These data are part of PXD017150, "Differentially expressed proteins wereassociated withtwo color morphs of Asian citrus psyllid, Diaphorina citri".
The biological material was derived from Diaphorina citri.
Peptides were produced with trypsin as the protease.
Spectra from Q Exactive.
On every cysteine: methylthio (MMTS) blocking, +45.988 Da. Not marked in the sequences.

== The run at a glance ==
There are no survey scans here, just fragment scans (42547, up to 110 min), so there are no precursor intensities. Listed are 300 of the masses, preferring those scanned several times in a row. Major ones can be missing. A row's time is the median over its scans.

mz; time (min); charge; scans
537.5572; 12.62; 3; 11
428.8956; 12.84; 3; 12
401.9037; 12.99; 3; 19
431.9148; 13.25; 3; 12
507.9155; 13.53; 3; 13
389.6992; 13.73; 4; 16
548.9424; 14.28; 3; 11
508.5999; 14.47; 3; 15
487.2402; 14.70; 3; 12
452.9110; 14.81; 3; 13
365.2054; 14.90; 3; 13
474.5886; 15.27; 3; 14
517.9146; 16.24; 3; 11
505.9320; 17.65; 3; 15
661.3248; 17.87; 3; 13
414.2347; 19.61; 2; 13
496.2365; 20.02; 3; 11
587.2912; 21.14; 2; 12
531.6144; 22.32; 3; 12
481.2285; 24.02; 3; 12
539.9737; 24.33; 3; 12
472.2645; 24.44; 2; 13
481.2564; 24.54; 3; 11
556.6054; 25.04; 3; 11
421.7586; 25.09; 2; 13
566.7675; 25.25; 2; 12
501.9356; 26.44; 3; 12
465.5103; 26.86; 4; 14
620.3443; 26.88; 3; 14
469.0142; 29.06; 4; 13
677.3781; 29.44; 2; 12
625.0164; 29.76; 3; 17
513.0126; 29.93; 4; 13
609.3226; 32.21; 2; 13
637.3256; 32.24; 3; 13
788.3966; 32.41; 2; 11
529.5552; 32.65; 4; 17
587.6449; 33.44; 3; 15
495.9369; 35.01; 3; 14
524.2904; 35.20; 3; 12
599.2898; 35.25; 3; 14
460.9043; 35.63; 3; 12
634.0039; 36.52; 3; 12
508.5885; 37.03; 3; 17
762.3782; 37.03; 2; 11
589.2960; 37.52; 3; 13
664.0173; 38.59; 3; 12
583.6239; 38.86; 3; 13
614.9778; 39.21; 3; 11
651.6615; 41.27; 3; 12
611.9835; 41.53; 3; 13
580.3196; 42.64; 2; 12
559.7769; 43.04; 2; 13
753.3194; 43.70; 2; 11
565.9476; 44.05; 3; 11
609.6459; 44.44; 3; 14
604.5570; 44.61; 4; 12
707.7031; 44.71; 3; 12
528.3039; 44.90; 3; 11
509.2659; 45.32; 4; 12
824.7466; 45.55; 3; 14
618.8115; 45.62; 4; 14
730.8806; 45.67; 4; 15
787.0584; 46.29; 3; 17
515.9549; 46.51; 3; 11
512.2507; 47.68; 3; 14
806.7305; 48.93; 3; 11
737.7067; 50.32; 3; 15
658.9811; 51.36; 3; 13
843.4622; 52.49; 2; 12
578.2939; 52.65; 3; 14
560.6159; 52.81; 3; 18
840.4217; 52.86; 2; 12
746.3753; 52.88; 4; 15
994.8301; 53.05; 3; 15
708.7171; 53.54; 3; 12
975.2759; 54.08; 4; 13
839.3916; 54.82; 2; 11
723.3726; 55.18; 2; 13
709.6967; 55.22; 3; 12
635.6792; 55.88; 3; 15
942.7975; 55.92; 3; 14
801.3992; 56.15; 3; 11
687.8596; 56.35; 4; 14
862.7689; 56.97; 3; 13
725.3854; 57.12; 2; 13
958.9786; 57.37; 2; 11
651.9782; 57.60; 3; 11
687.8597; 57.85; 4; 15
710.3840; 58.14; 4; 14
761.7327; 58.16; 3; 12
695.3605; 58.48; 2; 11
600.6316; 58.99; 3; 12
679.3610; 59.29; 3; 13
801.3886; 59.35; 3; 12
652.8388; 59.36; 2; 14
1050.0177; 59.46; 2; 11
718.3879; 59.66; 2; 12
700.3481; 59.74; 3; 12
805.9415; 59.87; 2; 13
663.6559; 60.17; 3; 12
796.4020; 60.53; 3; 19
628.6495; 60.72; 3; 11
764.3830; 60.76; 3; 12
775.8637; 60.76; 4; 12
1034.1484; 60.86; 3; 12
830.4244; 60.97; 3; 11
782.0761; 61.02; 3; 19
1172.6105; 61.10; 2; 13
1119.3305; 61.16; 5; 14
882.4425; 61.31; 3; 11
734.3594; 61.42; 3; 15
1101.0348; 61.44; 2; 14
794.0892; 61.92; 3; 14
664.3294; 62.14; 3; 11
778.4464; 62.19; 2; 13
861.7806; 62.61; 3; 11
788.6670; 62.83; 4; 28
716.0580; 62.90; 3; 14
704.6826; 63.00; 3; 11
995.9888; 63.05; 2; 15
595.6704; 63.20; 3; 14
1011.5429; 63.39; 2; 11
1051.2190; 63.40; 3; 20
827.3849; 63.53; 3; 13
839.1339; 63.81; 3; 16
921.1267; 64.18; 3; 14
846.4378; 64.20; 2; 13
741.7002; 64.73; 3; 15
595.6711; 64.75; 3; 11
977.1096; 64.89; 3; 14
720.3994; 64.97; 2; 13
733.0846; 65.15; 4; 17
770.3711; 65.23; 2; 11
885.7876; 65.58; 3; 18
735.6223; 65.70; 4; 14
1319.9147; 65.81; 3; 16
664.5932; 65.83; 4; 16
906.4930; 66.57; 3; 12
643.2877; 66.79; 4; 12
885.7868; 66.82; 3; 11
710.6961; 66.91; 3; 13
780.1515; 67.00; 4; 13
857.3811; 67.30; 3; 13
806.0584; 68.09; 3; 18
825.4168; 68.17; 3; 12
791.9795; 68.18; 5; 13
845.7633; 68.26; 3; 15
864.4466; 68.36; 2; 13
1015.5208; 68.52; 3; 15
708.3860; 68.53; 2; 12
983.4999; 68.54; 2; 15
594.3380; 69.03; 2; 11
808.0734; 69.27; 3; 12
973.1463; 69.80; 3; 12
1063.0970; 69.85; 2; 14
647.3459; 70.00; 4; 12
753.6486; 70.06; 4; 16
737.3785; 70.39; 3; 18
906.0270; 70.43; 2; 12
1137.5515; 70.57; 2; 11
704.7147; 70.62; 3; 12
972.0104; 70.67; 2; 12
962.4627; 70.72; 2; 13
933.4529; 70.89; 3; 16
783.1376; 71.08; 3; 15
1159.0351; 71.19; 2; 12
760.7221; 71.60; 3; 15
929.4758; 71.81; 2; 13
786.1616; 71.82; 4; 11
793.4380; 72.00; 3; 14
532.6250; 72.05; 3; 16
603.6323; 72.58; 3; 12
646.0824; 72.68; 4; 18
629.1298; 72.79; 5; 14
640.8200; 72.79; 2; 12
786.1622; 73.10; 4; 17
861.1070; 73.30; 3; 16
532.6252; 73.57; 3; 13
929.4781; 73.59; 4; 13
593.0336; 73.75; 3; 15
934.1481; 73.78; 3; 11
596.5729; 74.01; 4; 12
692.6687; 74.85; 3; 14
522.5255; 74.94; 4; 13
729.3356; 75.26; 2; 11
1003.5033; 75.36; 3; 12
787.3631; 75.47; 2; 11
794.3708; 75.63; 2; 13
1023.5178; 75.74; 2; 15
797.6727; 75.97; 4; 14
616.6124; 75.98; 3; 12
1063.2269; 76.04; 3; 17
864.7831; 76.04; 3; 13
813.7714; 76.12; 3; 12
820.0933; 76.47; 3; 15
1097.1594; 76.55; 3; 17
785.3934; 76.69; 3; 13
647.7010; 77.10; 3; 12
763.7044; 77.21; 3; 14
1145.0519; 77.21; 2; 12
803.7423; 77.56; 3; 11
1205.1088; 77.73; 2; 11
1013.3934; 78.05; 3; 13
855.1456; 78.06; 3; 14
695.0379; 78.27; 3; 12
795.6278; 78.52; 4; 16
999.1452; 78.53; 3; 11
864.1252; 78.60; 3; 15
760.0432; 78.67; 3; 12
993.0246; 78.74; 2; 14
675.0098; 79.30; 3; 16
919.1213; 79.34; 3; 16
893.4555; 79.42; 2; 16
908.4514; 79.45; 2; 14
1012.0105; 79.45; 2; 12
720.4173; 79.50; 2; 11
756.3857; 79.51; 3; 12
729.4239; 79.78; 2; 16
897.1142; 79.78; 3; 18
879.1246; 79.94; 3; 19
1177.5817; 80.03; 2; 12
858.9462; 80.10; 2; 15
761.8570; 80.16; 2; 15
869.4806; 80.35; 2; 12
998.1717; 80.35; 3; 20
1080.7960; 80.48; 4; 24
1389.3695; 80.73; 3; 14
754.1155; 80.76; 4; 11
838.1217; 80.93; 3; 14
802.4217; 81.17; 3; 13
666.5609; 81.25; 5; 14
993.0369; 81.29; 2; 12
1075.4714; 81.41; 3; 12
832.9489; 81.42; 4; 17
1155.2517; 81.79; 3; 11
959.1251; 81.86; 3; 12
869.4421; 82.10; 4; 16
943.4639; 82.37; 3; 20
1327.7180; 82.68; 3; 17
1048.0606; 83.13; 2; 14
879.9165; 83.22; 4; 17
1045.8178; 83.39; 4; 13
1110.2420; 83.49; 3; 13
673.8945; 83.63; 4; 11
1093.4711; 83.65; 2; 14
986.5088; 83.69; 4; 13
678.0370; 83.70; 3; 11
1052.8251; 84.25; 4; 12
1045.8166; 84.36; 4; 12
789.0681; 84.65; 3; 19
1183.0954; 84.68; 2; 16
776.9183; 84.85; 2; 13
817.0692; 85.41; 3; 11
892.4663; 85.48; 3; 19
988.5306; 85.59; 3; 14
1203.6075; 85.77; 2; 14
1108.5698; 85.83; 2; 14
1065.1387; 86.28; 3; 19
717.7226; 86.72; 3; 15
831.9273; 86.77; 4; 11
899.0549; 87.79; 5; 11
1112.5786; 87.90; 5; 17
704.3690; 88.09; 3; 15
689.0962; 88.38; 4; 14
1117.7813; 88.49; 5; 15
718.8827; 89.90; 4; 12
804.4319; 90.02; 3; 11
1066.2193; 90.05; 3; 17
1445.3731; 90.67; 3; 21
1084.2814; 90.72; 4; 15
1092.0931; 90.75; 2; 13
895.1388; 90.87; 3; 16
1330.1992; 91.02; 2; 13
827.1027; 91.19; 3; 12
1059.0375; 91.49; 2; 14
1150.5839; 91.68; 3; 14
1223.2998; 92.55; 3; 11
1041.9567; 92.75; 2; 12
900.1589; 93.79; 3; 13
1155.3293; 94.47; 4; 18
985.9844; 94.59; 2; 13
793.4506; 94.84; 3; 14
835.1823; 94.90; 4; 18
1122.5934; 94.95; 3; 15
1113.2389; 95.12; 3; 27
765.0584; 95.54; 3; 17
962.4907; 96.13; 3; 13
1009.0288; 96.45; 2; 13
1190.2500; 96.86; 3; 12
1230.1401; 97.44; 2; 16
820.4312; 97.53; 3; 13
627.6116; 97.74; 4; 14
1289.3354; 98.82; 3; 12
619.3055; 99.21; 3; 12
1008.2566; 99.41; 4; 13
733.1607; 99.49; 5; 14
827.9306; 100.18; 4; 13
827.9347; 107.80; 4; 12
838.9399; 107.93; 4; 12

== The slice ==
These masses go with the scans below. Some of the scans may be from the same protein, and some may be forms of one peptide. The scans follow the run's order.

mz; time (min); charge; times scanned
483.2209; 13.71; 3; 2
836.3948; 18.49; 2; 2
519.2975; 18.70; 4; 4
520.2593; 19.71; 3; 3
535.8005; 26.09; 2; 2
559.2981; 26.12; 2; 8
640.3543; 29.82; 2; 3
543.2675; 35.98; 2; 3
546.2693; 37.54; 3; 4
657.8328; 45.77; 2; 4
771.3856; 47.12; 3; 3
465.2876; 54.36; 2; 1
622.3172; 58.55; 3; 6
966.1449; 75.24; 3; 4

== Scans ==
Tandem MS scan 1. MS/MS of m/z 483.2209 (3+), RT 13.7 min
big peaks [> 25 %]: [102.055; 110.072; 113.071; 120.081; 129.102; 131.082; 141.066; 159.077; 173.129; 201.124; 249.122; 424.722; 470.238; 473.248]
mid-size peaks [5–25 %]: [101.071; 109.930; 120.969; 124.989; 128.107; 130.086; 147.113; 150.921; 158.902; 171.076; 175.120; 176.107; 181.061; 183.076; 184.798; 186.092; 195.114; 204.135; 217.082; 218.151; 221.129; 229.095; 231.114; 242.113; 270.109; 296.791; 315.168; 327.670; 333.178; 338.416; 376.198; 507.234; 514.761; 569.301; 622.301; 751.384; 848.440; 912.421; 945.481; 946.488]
Matched peaks: 102.055: E immonium; 110.072: H immonium; 120.081: F immonium; 129.102: y1-H2O; 130.086: y1-NH3; 131.082: a2; 141.066: b2-H2O; 147.113: y1; 159.077: b2; 204.135: y2; 270.109: b3-H2O; 315.168: y3-H2O; 333.178: y3; 470.238: y4; 507.234: y9^2+; 569.301: y5; 912.421: y8
Interpretation: GTEFTDNNVHEGK (confidence 99%)
From: LOW QUALITY PROTEIN: twitchin-like (LOC103512392, A0A3Q0IZK0)

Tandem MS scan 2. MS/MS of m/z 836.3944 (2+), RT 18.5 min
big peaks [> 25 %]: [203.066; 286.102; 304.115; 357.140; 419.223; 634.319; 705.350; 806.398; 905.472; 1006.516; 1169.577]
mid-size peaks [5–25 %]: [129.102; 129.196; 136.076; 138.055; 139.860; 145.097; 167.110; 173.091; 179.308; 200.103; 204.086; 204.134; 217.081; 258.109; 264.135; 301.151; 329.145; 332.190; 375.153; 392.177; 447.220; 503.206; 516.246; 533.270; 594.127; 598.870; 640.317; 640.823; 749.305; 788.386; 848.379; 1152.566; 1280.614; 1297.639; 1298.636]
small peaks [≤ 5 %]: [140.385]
Matched peaks: 129.102: y1-H2O; 136.076: Y immonium; 145.097: int. TA-CO; 173.091: int. TA; 200.103: int. AQ; 203.066: b2; 204.134: y2; 217.081: int. DT; 286.102: b3-H2O; 301.151: int. TAQ; 304.115: b3; 332.190: y3; 357.140: b4-H2O; 375.153: b4; 419.223: y4; 503.206: b5; 516.246: y5-NH3; 533.270: y5; 634.319: y6; 640.317: y12-H2O^2+; 640.823: y12-H2O^2+ 13C; 705.350: y7; 749.305: b7-H2O; 788.386: y8-H2O; 806.398: y8; 848.379: b8-H2O; 905.472: y9; 1006.516: y10; 1152.566: y11-NH3; 1169.577: y11; 1280.614: y12-NH3; 1297.639: y12; 1298.636: y12 13C
Interpretation: SDTAQYTVTATNSQGK (confidence 99%)
From: LOW QUALITY PROTEIN: twitchin-like (LOC103512392, A0A3Q0IZK0)

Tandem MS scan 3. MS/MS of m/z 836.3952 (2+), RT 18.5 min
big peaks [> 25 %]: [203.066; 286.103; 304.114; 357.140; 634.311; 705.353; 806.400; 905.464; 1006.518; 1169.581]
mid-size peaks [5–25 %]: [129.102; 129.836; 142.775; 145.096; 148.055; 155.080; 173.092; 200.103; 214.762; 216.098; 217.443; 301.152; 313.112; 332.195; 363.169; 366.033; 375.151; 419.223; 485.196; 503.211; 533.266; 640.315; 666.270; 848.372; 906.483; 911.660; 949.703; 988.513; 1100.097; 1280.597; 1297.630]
The same precursor as scan 2 and at about the same time. Shared peaks include that scan's y5, y6, y7, y8, y9, y10, y11 and y12.
Matched peaks: 129.102: y1-H2O; 145.096: int. TA-CO; 155.080: int. TA-H2O; 173.092: int. TA; 200.103: int. AQ; 203.066: b2; 216.098: int. TN; 286.103: b3-H2O; 301.152: int. TAQ; 304.114: b3; 332.195: y3; 357.140: b4-H2O; 363.169: int. AQY; 375.151: b4; 419.223: y4; 485.196: b5-H2O; 503.211: b5; 533.266: y5; 634.311: y6; 640.315: y12-H2O^2+; 666.270: b6; 705.353: y7; 806.400: y8; 848.372: b8-H2O; 905.464: y9; 988.513: y10-H2O; 1006.518: y10; 1169.581: y11; 1280.597: y12-NH3; 1297.630: y12
Interpretation: SDTAQYTVTATNSQGK (confidence 99%)
From: LOW QUALITY PROTEIN: twitchin-like (LOC103512392, A0A3Q0IZK0)

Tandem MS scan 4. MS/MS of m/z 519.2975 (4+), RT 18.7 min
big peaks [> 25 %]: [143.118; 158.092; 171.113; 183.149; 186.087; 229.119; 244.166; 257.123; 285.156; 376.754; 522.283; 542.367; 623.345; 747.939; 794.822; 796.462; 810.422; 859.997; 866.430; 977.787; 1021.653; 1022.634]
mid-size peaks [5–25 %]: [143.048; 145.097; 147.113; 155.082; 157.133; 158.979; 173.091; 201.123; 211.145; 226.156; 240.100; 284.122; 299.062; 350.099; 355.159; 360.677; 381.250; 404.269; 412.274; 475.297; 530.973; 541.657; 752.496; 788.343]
Matched peaks: 143.118: a2; 147.113: y1; 171.113: b2; 226.156: y2-H2O; 244.166: y2; 257.123: int. NAA; 284.122: int. PGE; 285.156: b3; 355.159: int. PGEA; 376.754: y7^2+; 381.250: int. APIV; 412.274: y8^2+; 530.973: y16^3+; 542.367: y5; 859.997: y18^2+
Interpretation: AVNAAGPGEASKPTAPIVAKPK (confidence 90%)
From: LOW QUALITY PROTEIN: twitchin-like (LOC103512392, A0A3Q0IZK0)

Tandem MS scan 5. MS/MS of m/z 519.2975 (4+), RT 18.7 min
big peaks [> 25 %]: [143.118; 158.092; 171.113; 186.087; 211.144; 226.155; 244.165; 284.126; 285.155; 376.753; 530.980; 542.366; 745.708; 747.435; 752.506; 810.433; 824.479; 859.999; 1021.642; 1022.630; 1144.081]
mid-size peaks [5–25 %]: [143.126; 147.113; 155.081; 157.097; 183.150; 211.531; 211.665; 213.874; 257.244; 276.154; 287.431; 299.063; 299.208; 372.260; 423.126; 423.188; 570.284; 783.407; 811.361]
The same precursor as scan 4 and at about the same time. The peaks in common include that scan's b2, b3, y1, y2, y5, y7^2+, y16^3+ and y18^2+.
Matched peaks: 143.118: a2; 147.113: y1; 155.081: int. GP; 158.092: int. NA-CO; 171.113: b2; 183.150: int. PI-CO; 186.087: int. NA; 211.144: int. PI; 226.155: y2-H2O; 244.165: y2; 284.126: int. PGE; 285.155: b3; 299.208: int. VAK; 372.260: y3; 376.753: y7^2+; 530.980: y16^3+; 542.366: y5; 570.284: int. PGEASK; 747.435: y15^2+; 752.506: y7; 824.479: y17^2+; 859.999: y18^2+; 1021.642: y10
Interpretation: AVNAAGPGEASKPTAPIVAKPK (confidence 99%)
From: LOW QUALITY PROTEIN: twitchin-like (LOC103512392, A0A3Q0IZK0)

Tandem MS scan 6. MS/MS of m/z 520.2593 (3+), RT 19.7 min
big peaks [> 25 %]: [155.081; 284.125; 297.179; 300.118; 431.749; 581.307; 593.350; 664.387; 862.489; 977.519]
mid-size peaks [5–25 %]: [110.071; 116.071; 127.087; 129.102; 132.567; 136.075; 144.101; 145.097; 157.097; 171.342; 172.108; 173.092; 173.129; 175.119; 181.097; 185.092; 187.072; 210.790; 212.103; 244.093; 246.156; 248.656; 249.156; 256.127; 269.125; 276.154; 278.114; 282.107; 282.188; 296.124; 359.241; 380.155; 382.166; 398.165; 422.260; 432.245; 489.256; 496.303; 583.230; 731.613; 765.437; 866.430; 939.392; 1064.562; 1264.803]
Matched peaks: 110.071: H immonium; 127.087: int. GP-CO; 145.097: int. TA-CO; 155.081: int. GP; 157.097: int. PS-CO; 173.092: int. TA; 175.119: y1; 185.092: int. PS; 187.072: int. GE; 212.103: b3; 246.156: y2; 248.656: y4^2+; 269.125: b4; 282.107: int. PSD-H2O; 284.125: int. PGE; 297.179: y5^2+; 300.118: int. PSD; 359.241: y3; 380.155: b5-H2O; 398.165: b5; 431.749: y8^2+; 489.256: y9^2+; 496.303: y4; 581.307: y11^2+; 593.350: y5; 664.387: y6; 765.437: y7; 862.489: y8; 977.519: y9; 1064.562: y10
Interpretation: GGPGEPSDPTAPHIAR (confidence 99%)
From: LOW QUALITY PROTEIN: twitchin-like (LOC103512392, A0A3Q0IZK0)

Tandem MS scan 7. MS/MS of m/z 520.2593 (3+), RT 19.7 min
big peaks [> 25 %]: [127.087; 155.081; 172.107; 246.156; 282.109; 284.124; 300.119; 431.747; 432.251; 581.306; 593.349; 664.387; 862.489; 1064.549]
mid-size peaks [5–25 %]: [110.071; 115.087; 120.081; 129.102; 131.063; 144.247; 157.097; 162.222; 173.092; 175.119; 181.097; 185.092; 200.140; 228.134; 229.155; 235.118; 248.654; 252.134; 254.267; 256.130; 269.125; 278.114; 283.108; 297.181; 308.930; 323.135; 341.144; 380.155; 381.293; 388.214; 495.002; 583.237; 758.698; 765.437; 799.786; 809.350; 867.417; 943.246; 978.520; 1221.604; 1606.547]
The same precursor as scan 6 and at about the same time. The peaks in common include scan 6's y5, y5^2+, y6, y7, y8, y8^2+, y10 and y11^2+.
Matched peaks: 110.071: H immonium; 175.119: y1; 246.156: y2; 248.654: y4^2+; 269.125: b4; 282.109: int. PSD-H2O; 284.124: int. PGE; 297.181: y5^2+; 300.119: int. PSD; 341.144: int. GPGE; 380.155: b5-H2O; 431.747: y8^2+; 581.306: y11^2+; 583.237: int. PGEPSD; 593.349: y5; 664.387: y6; 765.437: y7; 862.489: y8; 1064.549: y10
Interpretation: GGPGEPSDPTAPHIAR (confidence 99%)
From: LOW QUALITY PROTEIN: twitchin-like (LOC103512392, A0A3Q0IZK0)

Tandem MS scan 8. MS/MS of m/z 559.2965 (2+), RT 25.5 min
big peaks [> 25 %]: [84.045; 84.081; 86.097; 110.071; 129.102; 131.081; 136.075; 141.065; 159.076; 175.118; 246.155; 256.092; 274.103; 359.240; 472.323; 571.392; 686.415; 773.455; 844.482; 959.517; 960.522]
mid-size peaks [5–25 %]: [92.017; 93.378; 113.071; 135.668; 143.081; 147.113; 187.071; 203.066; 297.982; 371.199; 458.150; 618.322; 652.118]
Matched peaks: 86.097: L/I immonium; 131.081: a2; 141.065: b2-H2O; 159.076: b2; 175.118: y1; 187.071: int. DA; 203.066: int. SD; 246.155: y2; 256.092: b3-H2O; 274.103: b3; 359.240: y3; 472.323: y4; 571.392: y5; 686.415: y6; 773.455: y7; 844.482: y8; 959.517: y9; 960.522: y9 13C
Interpretation: ASDASDVIIAR (confidence 99%)
From: LOW QUALITY PROTEIN: twitchin-like (LOC103512392, A0A3Q0IZK0)

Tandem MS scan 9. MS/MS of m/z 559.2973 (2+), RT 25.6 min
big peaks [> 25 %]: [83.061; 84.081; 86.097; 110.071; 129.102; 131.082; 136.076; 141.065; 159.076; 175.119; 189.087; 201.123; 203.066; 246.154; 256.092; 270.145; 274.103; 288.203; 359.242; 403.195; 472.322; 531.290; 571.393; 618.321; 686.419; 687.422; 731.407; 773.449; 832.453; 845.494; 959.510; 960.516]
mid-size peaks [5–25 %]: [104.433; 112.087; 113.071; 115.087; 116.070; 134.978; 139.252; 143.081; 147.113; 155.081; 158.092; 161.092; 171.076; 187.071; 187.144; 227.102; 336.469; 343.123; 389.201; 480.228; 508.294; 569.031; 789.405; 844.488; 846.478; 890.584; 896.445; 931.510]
The same precursor as scan 8 and at about the same time. Shared peaks include scan 8's y2, y3, y4, y5, y6, y7, y8 and y9.
Matched peaks: 86.097: L/I immonium; 112.087: R-NH3 immonium; 131.082: a2; 141.065: b2-H2O; 158.092: y1-NH3; 159.076: b2; 175.119: y1; 187.071: int. DA; 203.066: int. SD; 246.154: y2; 256.092: b3-H2O; 274.103: b3; 359.242: y3; 472.322: y4; 571.393: y5; 686.419: y6; 773.449: y7; 844.488: y8; 959.510: y9
Interpretation: ASDASDVIIAR (confidence 99%)
From: LOW QUALITY PROTEIN: twitchin-like (LOC103512392, A0A3Q0IZK0)

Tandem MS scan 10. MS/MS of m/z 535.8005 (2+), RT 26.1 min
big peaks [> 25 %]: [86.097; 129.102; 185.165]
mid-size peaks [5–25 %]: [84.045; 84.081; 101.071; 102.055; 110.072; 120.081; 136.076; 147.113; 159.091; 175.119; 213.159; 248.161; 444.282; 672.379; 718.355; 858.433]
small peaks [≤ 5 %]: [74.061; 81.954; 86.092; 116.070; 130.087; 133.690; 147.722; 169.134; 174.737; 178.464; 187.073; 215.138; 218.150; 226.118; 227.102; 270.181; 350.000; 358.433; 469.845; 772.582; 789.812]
Matched peaks: 74.061: T immonium; 84.045: E-H2O immonium; 84.081: K-NH3 immonium; 86.097: L/I immonium; 102.055: E immonium; 129.102: y1-H2O; 130.087: y1-NH3; 147.113: y1; 185.165: a2; 187.073: int. GE; 213.159: b2; 227.102: int. EP; 248.161: y2; 270.181: b3; 444.282: y4; 672.379: y6; 858.433: y8
Interpretation: VIGEPMPVTK (confidence 99%)
From: LOW QUALITY PROTEIN: twitchin-like (LOC103512392, A0A3Q0IZK0)

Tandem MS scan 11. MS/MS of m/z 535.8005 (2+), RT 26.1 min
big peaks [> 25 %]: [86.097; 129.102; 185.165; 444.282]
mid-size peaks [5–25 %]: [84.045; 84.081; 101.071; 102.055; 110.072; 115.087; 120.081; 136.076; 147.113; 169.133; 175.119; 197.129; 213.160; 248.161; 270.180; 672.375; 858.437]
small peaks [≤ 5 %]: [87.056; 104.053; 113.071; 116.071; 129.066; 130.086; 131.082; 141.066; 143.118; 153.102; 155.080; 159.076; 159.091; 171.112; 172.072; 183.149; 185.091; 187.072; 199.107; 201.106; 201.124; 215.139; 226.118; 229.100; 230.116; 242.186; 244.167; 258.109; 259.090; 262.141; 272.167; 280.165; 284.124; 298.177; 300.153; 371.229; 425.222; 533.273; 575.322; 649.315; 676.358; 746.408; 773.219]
Same precursor as scan 10 and at about the same time. The peaks in common include scan 10's b2, b3, y1, y2, y4, y6 and y8.
Matched peaks: 84.045: E-H2O immonium; 84.081: K-NH3 immonium; 86.097: L/I immonium; 102.055: E immonium; 104.053: M immonium; 129.102: y1-H2O; 130.086: y1-NH3; 143.118: int. IG-CO; 147.113: y1; 159.076: int. GE-CO; 169.133: int. PV-CO; 171.112: int. IG; 185.165: a2; 187.072: int. GE; 197.129: int. PV; 201.106: int. PM-CO; 201.124: int. VT; 213.160: b2; 229.100: int. PM; 242.186: a3; 248.161: y2; 270.180: b3; 280.165: int. PVT-H2O; 284.124: int. GEP; 298.177: int. PVT; 300.153: int. IGE; 425.222: int. PMPV; 444.282: y4; 575.322: y5; 672.375: y6; 858.437: y8
Interpretation: VIGEPMPVTK (confidence 99%)
From: LOW QUALITY PROTEIN: twitchin-like (LOC103512392, A0A3Q0IZK0)

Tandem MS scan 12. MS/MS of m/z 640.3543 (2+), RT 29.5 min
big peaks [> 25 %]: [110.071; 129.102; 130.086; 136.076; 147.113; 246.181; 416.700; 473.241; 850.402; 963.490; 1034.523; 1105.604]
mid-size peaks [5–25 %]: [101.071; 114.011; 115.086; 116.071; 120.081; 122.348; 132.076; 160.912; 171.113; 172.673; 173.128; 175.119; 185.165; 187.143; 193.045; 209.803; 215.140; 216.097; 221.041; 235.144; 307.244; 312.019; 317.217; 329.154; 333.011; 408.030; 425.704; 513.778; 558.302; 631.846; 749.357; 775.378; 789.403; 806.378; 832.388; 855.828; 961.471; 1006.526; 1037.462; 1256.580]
Matched peaks: 129.102: y1-H2O; 130.086: y1-NH3; 136.076: Y immonium; 147.113: y1; 171.113: int. GI; 187.143: int. TL-CO; 215.140: int. TL; 246.181: y2; 317.217: y3; 329.154: b3; 416.700: b8-H2O^2+; 425.704: b8^2+; 473.241: b9-H2O^2+; 749.357: b7; 832.388: b8-H2O; 850.402: b8; 963.490: b9; 1006.526: a10; 1034.523: b10
Interpretation: RGDSGIYTLAVK (confidence 99%)
From: LOW QUALITY PROTEIN: twitchin-like (LOC103512392, A0A3Q0IZK0)

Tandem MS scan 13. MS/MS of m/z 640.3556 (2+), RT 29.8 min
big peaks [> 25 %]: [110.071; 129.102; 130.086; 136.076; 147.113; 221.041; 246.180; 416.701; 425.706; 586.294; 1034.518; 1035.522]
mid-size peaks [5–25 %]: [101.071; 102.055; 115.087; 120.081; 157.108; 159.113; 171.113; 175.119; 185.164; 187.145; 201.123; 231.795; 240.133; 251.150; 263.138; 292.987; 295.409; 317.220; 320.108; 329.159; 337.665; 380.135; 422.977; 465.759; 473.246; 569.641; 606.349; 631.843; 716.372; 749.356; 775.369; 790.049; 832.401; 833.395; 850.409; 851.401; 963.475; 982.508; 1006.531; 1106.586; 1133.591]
Same precursor as scan 12 and at about the same time. The peaks in common include scan 12's b7, b8, b8^2+, b9, b10, y1, y2 and y3.
Matched peaks: 129.102: y1-H2O; 130.086: y1-NH3; 136.076: Y immonium; 147.113: y1; 171.113: int. GI; 246.180: y2; 317.220: y3; 329.159: b3; 416.701: b8-H2O^2+; 425.706: b8^2+; 473.246: b9-H2O^2+; 586.294: b6; 631.843: prec-NH3^2+; 749.356: b7; 832.401: b8-H2O; 833.395: b8-NH3; 850.409: b8; 963.475: b9; 1006.531: a10; 1034.518: b10; 1035.522: b10 13C; 1106.586: y11-NH3; 1133.591: b11
Interpretation: RGDSGIYTLAVK (confidence 99%)
From: LOW QUALITY PROTEIN: twitchin-like (LOC103512392, A0A3Q0IZK0)

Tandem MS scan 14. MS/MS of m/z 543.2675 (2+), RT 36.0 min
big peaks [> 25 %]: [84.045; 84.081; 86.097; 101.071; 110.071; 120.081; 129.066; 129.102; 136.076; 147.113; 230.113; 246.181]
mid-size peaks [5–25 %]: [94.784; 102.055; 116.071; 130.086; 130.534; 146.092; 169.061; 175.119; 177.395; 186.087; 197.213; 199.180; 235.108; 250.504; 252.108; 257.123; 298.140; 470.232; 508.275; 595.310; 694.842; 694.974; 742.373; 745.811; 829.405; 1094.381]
Matched peaks: 84.045: Q-NH3 immonium; 84.081: K-NH3 immonium; 101.071: a2; 120.081: F immonium; 129.066: b2; 129.102: y1-H2O; 130.086: y1-NH3; 147.113: y1; 246.181: y2; 257.123: b3; 470.232: y8-H2O^2+; 508.275: y4; 595.310: y5; 742.373: y6; 829.405: y7
Interpretation: AGQSFSFDVK (confidence 99%)
From: LOW QUALITY PROTEIN: twitchin-like (LOC103512392, A0A3Q0IZK0)

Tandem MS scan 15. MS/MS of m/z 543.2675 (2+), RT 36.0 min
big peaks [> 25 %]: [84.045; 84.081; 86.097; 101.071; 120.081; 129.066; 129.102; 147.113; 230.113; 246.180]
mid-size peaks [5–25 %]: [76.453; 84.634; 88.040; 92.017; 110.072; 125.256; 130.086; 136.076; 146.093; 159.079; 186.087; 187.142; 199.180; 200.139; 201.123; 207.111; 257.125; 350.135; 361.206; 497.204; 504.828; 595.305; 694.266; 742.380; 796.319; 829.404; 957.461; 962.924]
Same precursor as scan 14 and at about the same time. Recurring here: scan 14's b2, b3, y1, y2, y5, y6 and y7.
Matched peaks: 84.045: Q-NH3 immonium; 84.081: K-NH3 immonium; 88.040: D immonium; 101.071: a2; 120.081: F immonium; 129.066: b2; 129.102: y1-H2O; 130.086: y1-NH3; 147.113: y1; 186.087: int. GQ; 246.180: y2; 257.125: b3; 350.135: int. SFD; 361.206: y3; 497.204: int. FSFD; 595.305: y5; 742.380: y6; 829.404: y7; 957.461: y8
Interpretation: AGQSFSFDVK (confidence 99%)
From: LOW QUALITY PROTEIN: twitchin-like (LOC103512392, A0A3Q0IZK0)

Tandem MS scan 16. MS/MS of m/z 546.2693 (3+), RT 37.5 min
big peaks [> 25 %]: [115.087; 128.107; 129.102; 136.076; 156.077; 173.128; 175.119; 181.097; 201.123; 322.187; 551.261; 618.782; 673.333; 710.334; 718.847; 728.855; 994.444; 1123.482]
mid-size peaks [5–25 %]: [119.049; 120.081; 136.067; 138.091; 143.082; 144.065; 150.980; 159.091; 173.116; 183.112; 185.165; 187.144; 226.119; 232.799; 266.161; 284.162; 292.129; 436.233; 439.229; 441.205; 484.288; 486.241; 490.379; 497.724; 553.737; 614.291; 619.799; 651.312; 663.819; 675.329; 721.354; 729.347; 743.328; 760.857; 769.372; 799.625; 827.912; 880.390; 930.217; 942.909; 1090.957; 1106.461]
Matched peaks: 120.081: F immonium; 136.076: Y immonium; 173.128: a2; 175.119: y1; 183.112: b2-H2O; 201.123: b2; 226.119: y3^2+; 322.187: y2; 439.229: b8-NH3^2+; 497.724: y7^2+; 553.737: y8-NH3^2+; 614.291: y4; 618.782: y9^2+; 675.329: y10^2+; 710.334: y11-NH3^2+; 718.847: y11^2+; 743.328: y5; 760.857: y12-NH3^2+; 769.372: y12^2+; 880.390: y6; 994.444: y7; 1106.461: y8-NH3; 1123.482: y8
Interpretation: VTSLIENHEYEFR (confidence 99%)
From: LOW QUALITY PROTEIN: twitchin-like (LOC103512392, A0A3Q0IZK0)

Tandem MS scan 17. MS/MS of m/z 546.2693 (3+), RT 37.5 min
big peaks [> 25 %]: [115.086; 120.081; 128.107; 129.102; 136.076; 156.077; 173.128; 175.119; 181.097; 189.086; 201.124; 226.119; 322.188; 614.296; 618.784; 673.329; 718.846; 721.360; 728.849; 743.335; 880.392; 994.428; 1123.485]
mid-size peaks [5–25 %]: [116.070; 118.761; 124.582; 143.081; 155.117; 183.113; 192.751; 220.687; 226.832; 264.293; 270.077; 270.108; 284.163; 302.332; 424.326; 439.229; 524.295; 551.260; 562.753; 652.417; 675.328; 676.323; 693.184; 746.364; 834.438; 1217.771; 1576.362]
The same precursor as scan 16 and at about the same time. Recurring here: scan 16's y4, y5, y6, y7, y8, y9^2+, y10^2+ and y11^2+.
Matched peaks: 120.081: F immonium; 136.076: Y immonium; 173.128: a2; 175.119: y1; 183.113: b2-H2O; 189.086: int. TS; 201.124: b2; 226.119: y3^2+; 322.188: y2; 439.229: b8-NH3^2+; 614.296: y4; 618.784: y9^2+; 675.328: y10^2+; 718.846: y11^2+; 743.335: y5; 880.392: y6; 994.428: y7; 1123.485: y8
Interpretation: VTSLIENHEYEFR (confidence 99%)
From: LOW QUALITY PROTEIN: twitchin-like (LOC103512392, A0A3Q0IZK0)

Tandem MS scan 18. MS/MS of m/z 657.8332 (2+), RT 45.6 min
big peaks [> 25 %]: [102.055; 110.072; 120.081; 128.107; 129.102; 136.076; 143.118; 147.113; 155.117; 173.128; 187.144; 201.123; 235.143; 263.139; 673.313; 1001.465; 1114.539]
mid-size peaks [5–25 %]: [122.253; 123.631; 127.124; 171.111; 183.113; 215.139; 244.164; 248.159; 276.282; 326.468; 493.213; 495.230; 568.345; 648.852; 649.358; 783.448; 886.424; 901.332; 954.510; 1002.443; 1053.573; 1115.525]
Matched peaks: 120.081: F immonium; 129.102: y1-H2O; 136.076: Y immonium; 147.113: y1; 173.128: a2; 183.113: b2-H2O; 187.144: int. TI-CO; 201.123: b2; 215.139: int. TI; 248.159: y2; 673.313: y5; 886.424: y7; 1001.465: y8; 1114.539: y9
Interpretation: VTIDNVDYFTK (confidence 99%)
From: LOW QUALITY PROTEIN: twitchin-like (LOC103512392, A0A3Q0IZK0)

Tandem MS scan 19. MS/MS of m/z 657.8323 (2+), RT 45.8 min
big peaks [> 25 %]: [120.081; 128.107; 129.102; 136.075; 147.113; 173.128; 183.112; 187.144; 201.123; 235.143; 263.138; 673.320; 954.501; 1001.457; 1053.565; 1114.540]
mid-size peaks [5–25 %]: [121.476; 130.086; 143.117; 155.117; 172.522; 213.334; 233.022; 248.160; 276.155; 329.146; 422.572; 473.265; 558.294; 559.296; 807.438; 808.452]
The same precursor as scan 18 and at about the same time. The peaks in common include scan 18's b2, y1, y2, y5, y8 and y9.
Matched peaks: 120.081: F immonium; 129.102: y1-H2O; 130.086: y1-NH3; 136.075: Y immonium; 147.113: y1; 173.128: a2; 183.112: b2-H2O; 201.123: b2; 248.160: y2; 329.146: int. DNV; 558.294: y4; 673.320: y5; 1001.457: y8; 1114.540: y9
Interpretation: VTIDNVDYFTK (confidence 99%)
From: LOW QUALITY PROTEIN: twitchin-like (LOC103512392, A0A3Q0IZK0)

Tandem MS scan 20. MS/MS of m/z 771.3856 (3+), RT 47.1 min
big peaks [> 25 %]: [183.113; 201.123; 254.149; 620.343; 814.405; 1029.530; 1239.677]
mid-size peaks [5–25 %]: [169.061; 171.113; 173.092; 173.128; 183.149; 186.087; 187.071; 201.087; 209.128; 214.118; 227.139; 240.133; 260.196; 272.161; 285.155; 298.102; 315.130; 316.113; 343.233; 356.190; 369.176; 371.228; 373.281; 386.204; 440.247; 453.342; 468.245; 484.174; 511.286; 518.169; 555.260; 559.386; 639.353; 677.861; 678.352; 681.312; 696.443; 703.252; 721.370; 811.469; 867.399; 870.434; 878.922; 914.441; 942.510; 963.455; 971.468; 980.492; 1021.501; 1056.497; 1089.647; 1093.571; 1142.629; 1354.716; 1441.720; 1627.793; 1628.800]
Matched peaks: 169.061: int. EG-H2O; 171.113: int. AV; 173.092: int. TA; 173.128: a2; 183.113: b2-H2O; 186.087: int. NA; 187.071: int. EG; 201.087: int. AE; 201.123: b2; 214.118: int. VN; 254.149: b3-H2O; 260.196: y2; 272.161: b3; 285.155: int. AVN; 298.102: int. EGE-H2O; 315.130: int. NAE; 316.113: int. EGE; 343.233: a4; 356.190: int. AVNA; 371.228: b4; 373.281: y3; 386.204: int. TAVN; 468.245: b5-NH3; 559.386: y5; 620.343: y11^2+; 677.861: y12^2+; 696.443: y6; 721.370: y13^2+; 811.469: y7; 814.405: y15^2+; 878.922: y16^2+; 914.441: y17^2+; 942.510: y8; 971.468: y18^2+; 1029.530: y9; 1056.497: y20^2+; 1142.629: y10; 1239.677: y11; 1354.716: y12; 1441.720: y13; 1627.793: y15; 1628.800: y15 13C
Interpretation: VTAVNAEGESDPLSMDHSVLIK (confidence 99%)
From: LOW QUALITY PROTEIN: twitchin-like (LOC103512392, A0A3Q0IZK0)

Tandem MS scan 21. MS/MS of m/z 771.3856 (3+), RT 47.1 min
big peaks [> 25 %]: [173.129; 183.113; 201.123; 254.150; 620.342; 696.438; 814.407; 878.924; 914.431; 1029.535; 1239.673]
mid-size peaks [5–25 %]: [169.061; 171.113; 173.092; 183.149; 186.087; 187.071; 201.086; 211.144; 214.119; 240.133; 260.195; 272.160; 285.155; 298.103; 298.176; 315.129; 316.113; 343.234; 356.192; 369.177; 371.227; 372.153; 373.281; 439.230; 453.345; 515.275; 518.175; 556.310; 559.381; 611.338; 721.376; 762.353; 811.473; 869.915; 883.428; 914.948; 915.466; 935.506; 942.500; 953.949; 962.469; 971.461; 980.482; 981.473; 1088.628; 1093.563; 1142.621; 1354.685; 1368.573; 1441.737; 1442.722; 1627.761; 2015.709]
Same precursor as scan 20 and at about the same time. The peaks in common include scan 20's y11, y11^2+, y13, y13^2+, y15^2+, y16^2+, y17^2+ and y18^2+.
Matched peaks: 169.061: int. EG-H2O; 171.113: int. AV; 173.092: int. TA; 173.129: a2; 183.113: b2-H2O; 183.149: int. PL-CO; 186.087: int. NA; 187.071: int. EG; 201.086: int. AE; 201.123: b2; 211.144: int. PL; 214.119: int. VN; 254.150: b3-H2O; 260.195: y2; 272.160: b3; 285.155: int. AVN; 298.103: int. EGE-H2O; 298.176: int. PLS; 315.129: int. NAE; 316.113: int. EGE; 343.234: a4; 356.192: int. AVNA; 371.227: b4; 372.153: int. NAEG; 373.281: y3; 515.275: y9^2+; 556.310: b6; 559.381: y5; 611.338: y11-H2O^2+; 620.342: y11^2+; 696.438: y6; 721.376: y13^2+; 811.473: y7; 814.407: y15^2+; 869.915: y16-H2O^2+; 878.924: y16^2+; 914.431: y17^2+; 942.500: y8; 962.469: y18-H2O^2+; 971.461: y18^2+; 1029.535: y9; 1142.621: y10; 1239.673: y11; 1354.685: y12; 1441.737: y13
Interpretation: VTAVNAEGESDPLSMDHSVLIK (confidence 99%)
From: LOW QUALITY PROTEIN: twitchin-like (LOC103512392, A0A3Q0IZK0)

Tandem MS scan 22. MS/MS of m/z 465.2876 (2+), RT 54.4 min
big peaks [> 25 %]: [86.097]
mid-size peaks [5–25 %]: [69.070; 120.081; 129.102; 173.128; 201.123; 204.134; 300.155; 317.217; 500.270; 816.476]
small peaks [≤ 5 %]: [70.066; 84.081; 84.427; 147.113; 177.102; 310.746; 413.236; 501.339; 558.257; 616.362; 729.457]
Matched peaks: 84.081: K-NH3 immonium; 86.097: L/I immonium; 129.102: y1-H2O; 147.113: y1; 173.128: a2; 201.123: b2; 204.134: y2; 300.155: int. LDA; 317.217: y3; 413.236: int. LDAL; 500.270: b5; 501.339: y5; 616.362: y6; 729.457: y7; 816.476: y8
Interpretation: ISLDALIGK (confidence 99%)
From: LOW QUALITY PROTEIN: twitchin-like (LOC103512392, A0A3Q0IZK0)

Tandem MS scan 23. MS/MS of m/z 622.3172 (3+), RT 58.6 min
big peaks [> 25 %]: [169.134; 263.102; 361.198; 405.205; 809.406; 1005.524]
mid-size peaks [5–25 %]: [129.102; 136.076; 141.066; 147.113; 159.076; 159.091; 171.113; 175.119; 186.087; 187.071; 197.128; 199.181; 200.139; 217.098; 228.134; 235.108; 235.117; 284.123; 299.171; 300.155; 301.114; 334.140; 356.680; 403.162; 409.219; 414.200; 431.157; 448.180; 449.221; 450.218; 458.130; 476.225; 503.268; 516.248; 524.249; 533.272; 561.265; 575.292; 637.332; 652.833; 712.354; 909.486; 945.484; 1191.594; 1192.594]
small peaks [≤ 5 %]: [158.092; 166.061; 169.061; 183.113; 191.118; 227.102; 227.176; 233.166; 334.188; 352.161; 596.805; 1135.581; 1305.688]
Matched peaks: 158.092: y1-NH3; 159.076: int. DA-CO; 159.091: W immonium; 169.134: int. PV-CO; 171.113: int. IG; 175.119: y1; 186.087: int. AN; 187.071: int. DA; 197.128: int. PV; 199.181: int. II-CO; 200.139: int. NI-CO; 227.102: int. EP; 227.176: int. II; 228.134: int. NI; 235.108: a2; 235.117: int. PH; 263.102: b2; 284.123: int. GEP; 299.171: int. ANI; 300.155: int. IGE; 301.114: int. DAN; 334.140: b3; 334.188: int. VPH; 352.161: int. HVD; 356.680: y5^2+; 361.198: y2; 405.205: y6^2+; 414.200: int. DANI; 431.157: b4-NH3; 448.180: b4; 476.225: y3; 503.268: y8^2+; 533.272: a5; 561.265: b5; 575.292: y4; 652.833: y11^2+; 712.354: y5; 809.406: y6; 1005.524: y8; 1135.581: b11-H2O; 1191.594: y10; 1192.594: y10 13C
Interpretation: FDANIIGEPVPHVDWR (confidence 99%)
From: LOW QUALITY PROTEIN: twitchin-like (LOC103512392, A0A3Q0IZK0)

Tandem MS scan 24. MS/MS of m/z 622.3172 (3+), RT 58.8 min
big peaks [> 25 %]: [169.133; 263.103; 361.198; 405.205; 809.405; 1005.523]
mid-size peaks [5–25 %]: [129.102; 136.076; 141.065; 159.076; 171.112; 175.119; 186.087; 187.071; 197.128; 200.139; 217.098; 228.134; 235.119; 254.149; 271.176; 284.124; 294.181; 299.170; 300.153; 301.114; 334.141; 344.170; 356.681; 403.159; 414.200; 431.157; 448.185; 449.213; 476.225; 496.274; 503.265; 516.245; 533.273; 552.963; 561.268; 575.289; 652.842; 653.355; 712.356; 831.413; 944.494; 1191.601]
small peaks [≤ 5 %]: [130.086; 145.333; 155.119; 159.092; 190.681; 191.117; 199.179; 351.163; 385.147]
Same precursor as scan 23 and at about the same time. Shared peaks include scan 23's y5, y5^2+, y6, y6^2+, y8, y8^2+, y10 and y11^2+.
Matched peaks: 159.076: int. DA-CO; 159.092: W immonium; 169.133: int. PV-CO; 171.112: int. IG; 175.119: y1; 186.087: int. AN; 187.071: int. DA; 197.128: int. PV; 200.139: int. NI-CO; 228.134: int. NI; 235.119: int. PH; 263.103: b2; 284.124: int. GEP; 294.181: int. PVP; 299.170: int. ANI; 300.153: int. IGE; 301.114: int. DAN; 334.141: b3; 344.170: y2-NH3; 356.681: y5^2+; 361.198: y2; 405.205: y6^2+; 414.200: int. DANI; 431.157: b4-NH3; 448.185: b4; 449.213: int. PHVD; 476.225: y3; 503.265: y8^2+; 533.273: a5; 561.268: b5; 575.289: y4; 652.842: y11^2+; 712.356: y5; 809.405: y6; 1005.523: y8; 1191.601: y10
Interpretation: FDANIIGEPVPHVDWR (confidence 99%)
From: LOW QUALITY PROTEIN: twitchin-like (LOC103512392, A0A3Q0IZK0)

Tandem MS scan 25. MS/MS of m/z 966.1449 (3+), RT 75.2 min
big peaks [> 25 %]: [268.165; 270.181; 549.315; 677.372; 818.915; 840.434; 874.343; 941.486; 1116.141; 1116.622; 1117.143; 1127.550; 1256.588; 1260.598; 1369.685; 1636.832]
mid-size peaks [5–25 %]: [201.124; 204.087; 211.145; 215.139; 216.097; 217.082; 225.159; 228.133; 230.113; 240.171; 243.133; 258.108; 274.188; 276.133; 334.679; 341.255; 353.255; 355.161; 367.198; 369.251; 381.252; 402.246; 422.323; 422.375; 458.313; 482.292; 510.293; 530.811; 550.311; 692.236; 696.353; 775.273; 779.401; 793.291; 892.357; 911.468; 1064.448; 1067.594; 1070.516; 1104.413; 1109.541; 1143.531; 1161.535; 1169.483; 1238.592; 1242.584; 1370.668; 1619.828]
Matched peaks: 201.124: int. TV; 215.139: int. IE-CO; 228.133: int. QV; 243.133: int. IE; 258.108: int. AGE; 268.165: int. VPA; 270.181: b3; 274.188: y2; 276.133: int. QF; 341.255: a4; 355.161: int. PAGE; 369.251: b4; 381.252: int. PGLI; 402.246: y3; 510.293: int. PGLIE; 549.315: y4; 677.372: y5; 818.915: y14^2+; 840.434: y6; 941.486: y7; 1070.516: y8; 1109.541: y9-H2O; 1127.550: y9; 1143.531: b12-H2O; 1161.535: b12; 1238.592: y10-H2O; 1242.584: b13-H2O; 1256.588: y10; 1260.598: b13; 1369.685: y11; 1636.832: y14
Interpretation: AVVVPAGETSCTVPGLIEGETYQFQVR (confidence 99%)
From: LOW QUALITY PROTEIN: twitchin-like (LOC103512392, A0A3Q0IZK0)

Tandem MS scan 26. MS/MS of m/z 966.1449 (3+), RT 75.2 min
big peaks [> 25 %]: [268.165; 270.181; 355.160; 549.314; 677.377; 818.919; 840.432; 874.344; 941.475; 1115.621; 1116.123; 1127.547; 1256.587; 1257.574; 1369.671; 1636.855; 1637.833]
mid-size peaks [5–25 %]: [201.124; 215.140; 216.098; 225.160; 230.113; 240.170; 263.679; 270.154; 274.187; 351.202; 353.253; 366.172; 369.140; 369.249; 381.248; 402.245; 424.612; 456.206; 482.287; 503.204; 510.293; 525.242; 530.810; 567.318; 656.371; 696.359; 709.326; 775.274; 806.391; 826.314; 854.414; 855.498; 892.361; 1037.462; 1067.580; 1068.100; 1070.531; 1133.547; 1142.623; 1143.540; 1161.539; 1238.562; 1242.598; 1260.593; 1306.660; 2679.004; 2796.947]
Same precursor as scan 25 and at about the same time. Recurring here: scan 25's y5, y6, y7, y8, y9, y10, y11 and y14^2+.
Matched peaks: 201.124: int. TV; 268.165: int. VPA; 270.181: b3; 274.187: y2; 355.160: int. PAGE; 369.249: b4; 381.248: int. PGLI; 402.245: y3; 456.206: int. PAGET; 510.293: int. PGLIE; 549.314: y4; 677.377: y5; 818.919: y14^2+; 840.432: y6; 941.475: y7; 1070.531: y8; 1127.547: y9; 1256.587: y10; 1260.593: b13; 1369.671: y11
Interpretation: AVVVPAGETSCTVPGLIEGETYQFQVR (confidence 99%)
From: LOW QUALITY PROTEIN: twitchin-like (LOC103512392, A0A3Q0IZK0)

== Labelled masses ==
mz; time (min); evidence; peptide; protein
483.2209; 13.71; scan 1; GTEFTDNNVHEGK; LOW QUALITY PROTEIN: twitchin-like (A0A3Q0IZK0)
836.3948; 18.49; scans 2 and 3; SDTAQYTVTATNSQGK; LOW QUALITY PROTEIN: twitchin-like (A0A3Q0IZK0)
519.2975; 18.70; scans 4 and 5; AVNAAGPGEASKPTAPIVAKPK; LOW QUALITY PROTEIN: twitchin-like (A0A3Q0IZK0)
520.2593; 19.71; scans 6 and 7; GGPGEPSDPTAPHIAR; LOW QUALITY PROTEIN: twitchin-like (A0A3Q0IZK0)
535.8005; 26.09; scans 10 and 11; VIGEPMPVTK; LOW QUALITY PROTEIN: twitchin-like (A0A3Q0IZK0)
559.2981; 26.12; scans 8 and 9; ASDASDVIIAR; LOW QUALITY PROTEIN: twitchin-like (A0A3Q0IZK0)
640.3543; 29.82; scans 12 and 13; RGDSGIYTLAVK; LOW QUALITY PROTEIN: twitchin-like (A0A3Q0IZK0)
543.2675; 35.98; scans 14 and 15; AGQSFSFDVK; LOW QUALITY PROTEIN: twitchin-like (A0A3Q0IZK0)
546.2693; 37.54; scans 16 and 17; VTSLIENHEYEFR; LOW QUALITY PROTEIN: twitchin-like (A0A3Q0IZK0)
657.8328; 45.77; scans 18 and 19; VTIDNVDYFTK; LOW QUALITY PROTEIN: twitchin-like (A0A3Q0IZK0)
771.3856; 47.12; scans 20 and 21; VTAVNAEGESDPLSMDHSVLIK; LOW QUALITY PROTEIN: twitchin-like (A0A3Q0IZK0)
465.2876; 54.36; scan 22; ISLDALIGK; LOW QUALITY PROTEIN: twitchin-like (A0A3Q0IZK0)
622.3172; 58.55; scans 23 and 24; FDANIIGEPVPHVDWR; LOW QUALITY PROTEIN: twitchin-like (A0A3Q0IZK0)
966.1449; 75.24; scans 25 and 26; AVVVPAGETSCTVPGLIEGETYQFQVR; LOW QUALITY PROTEIN: twitchin-like (A0A3Q0IZK0)

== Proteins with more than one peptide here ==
- Scans 1, 2, 3, 4, 5, 6, 7, 8, 9, 10, 11, 12, 13, 14, 15, 16, 17, 18, 19, 20, 21, 22, 23, 24, 25 and 26: 14 peptides of LOW QUALITY PROTEIN: twitchin-like (LOC103512392, A0A3Q0IZK0). These scans cover residues 5308-5323, 5394-5405, 5481-5491, 5500-5515, 5562-5577, 5664-5685, 5739-5787, 5805-5824, 5881-5893, 5910-5920, 5928-5936 and 6079-6091 of its 6281 residues.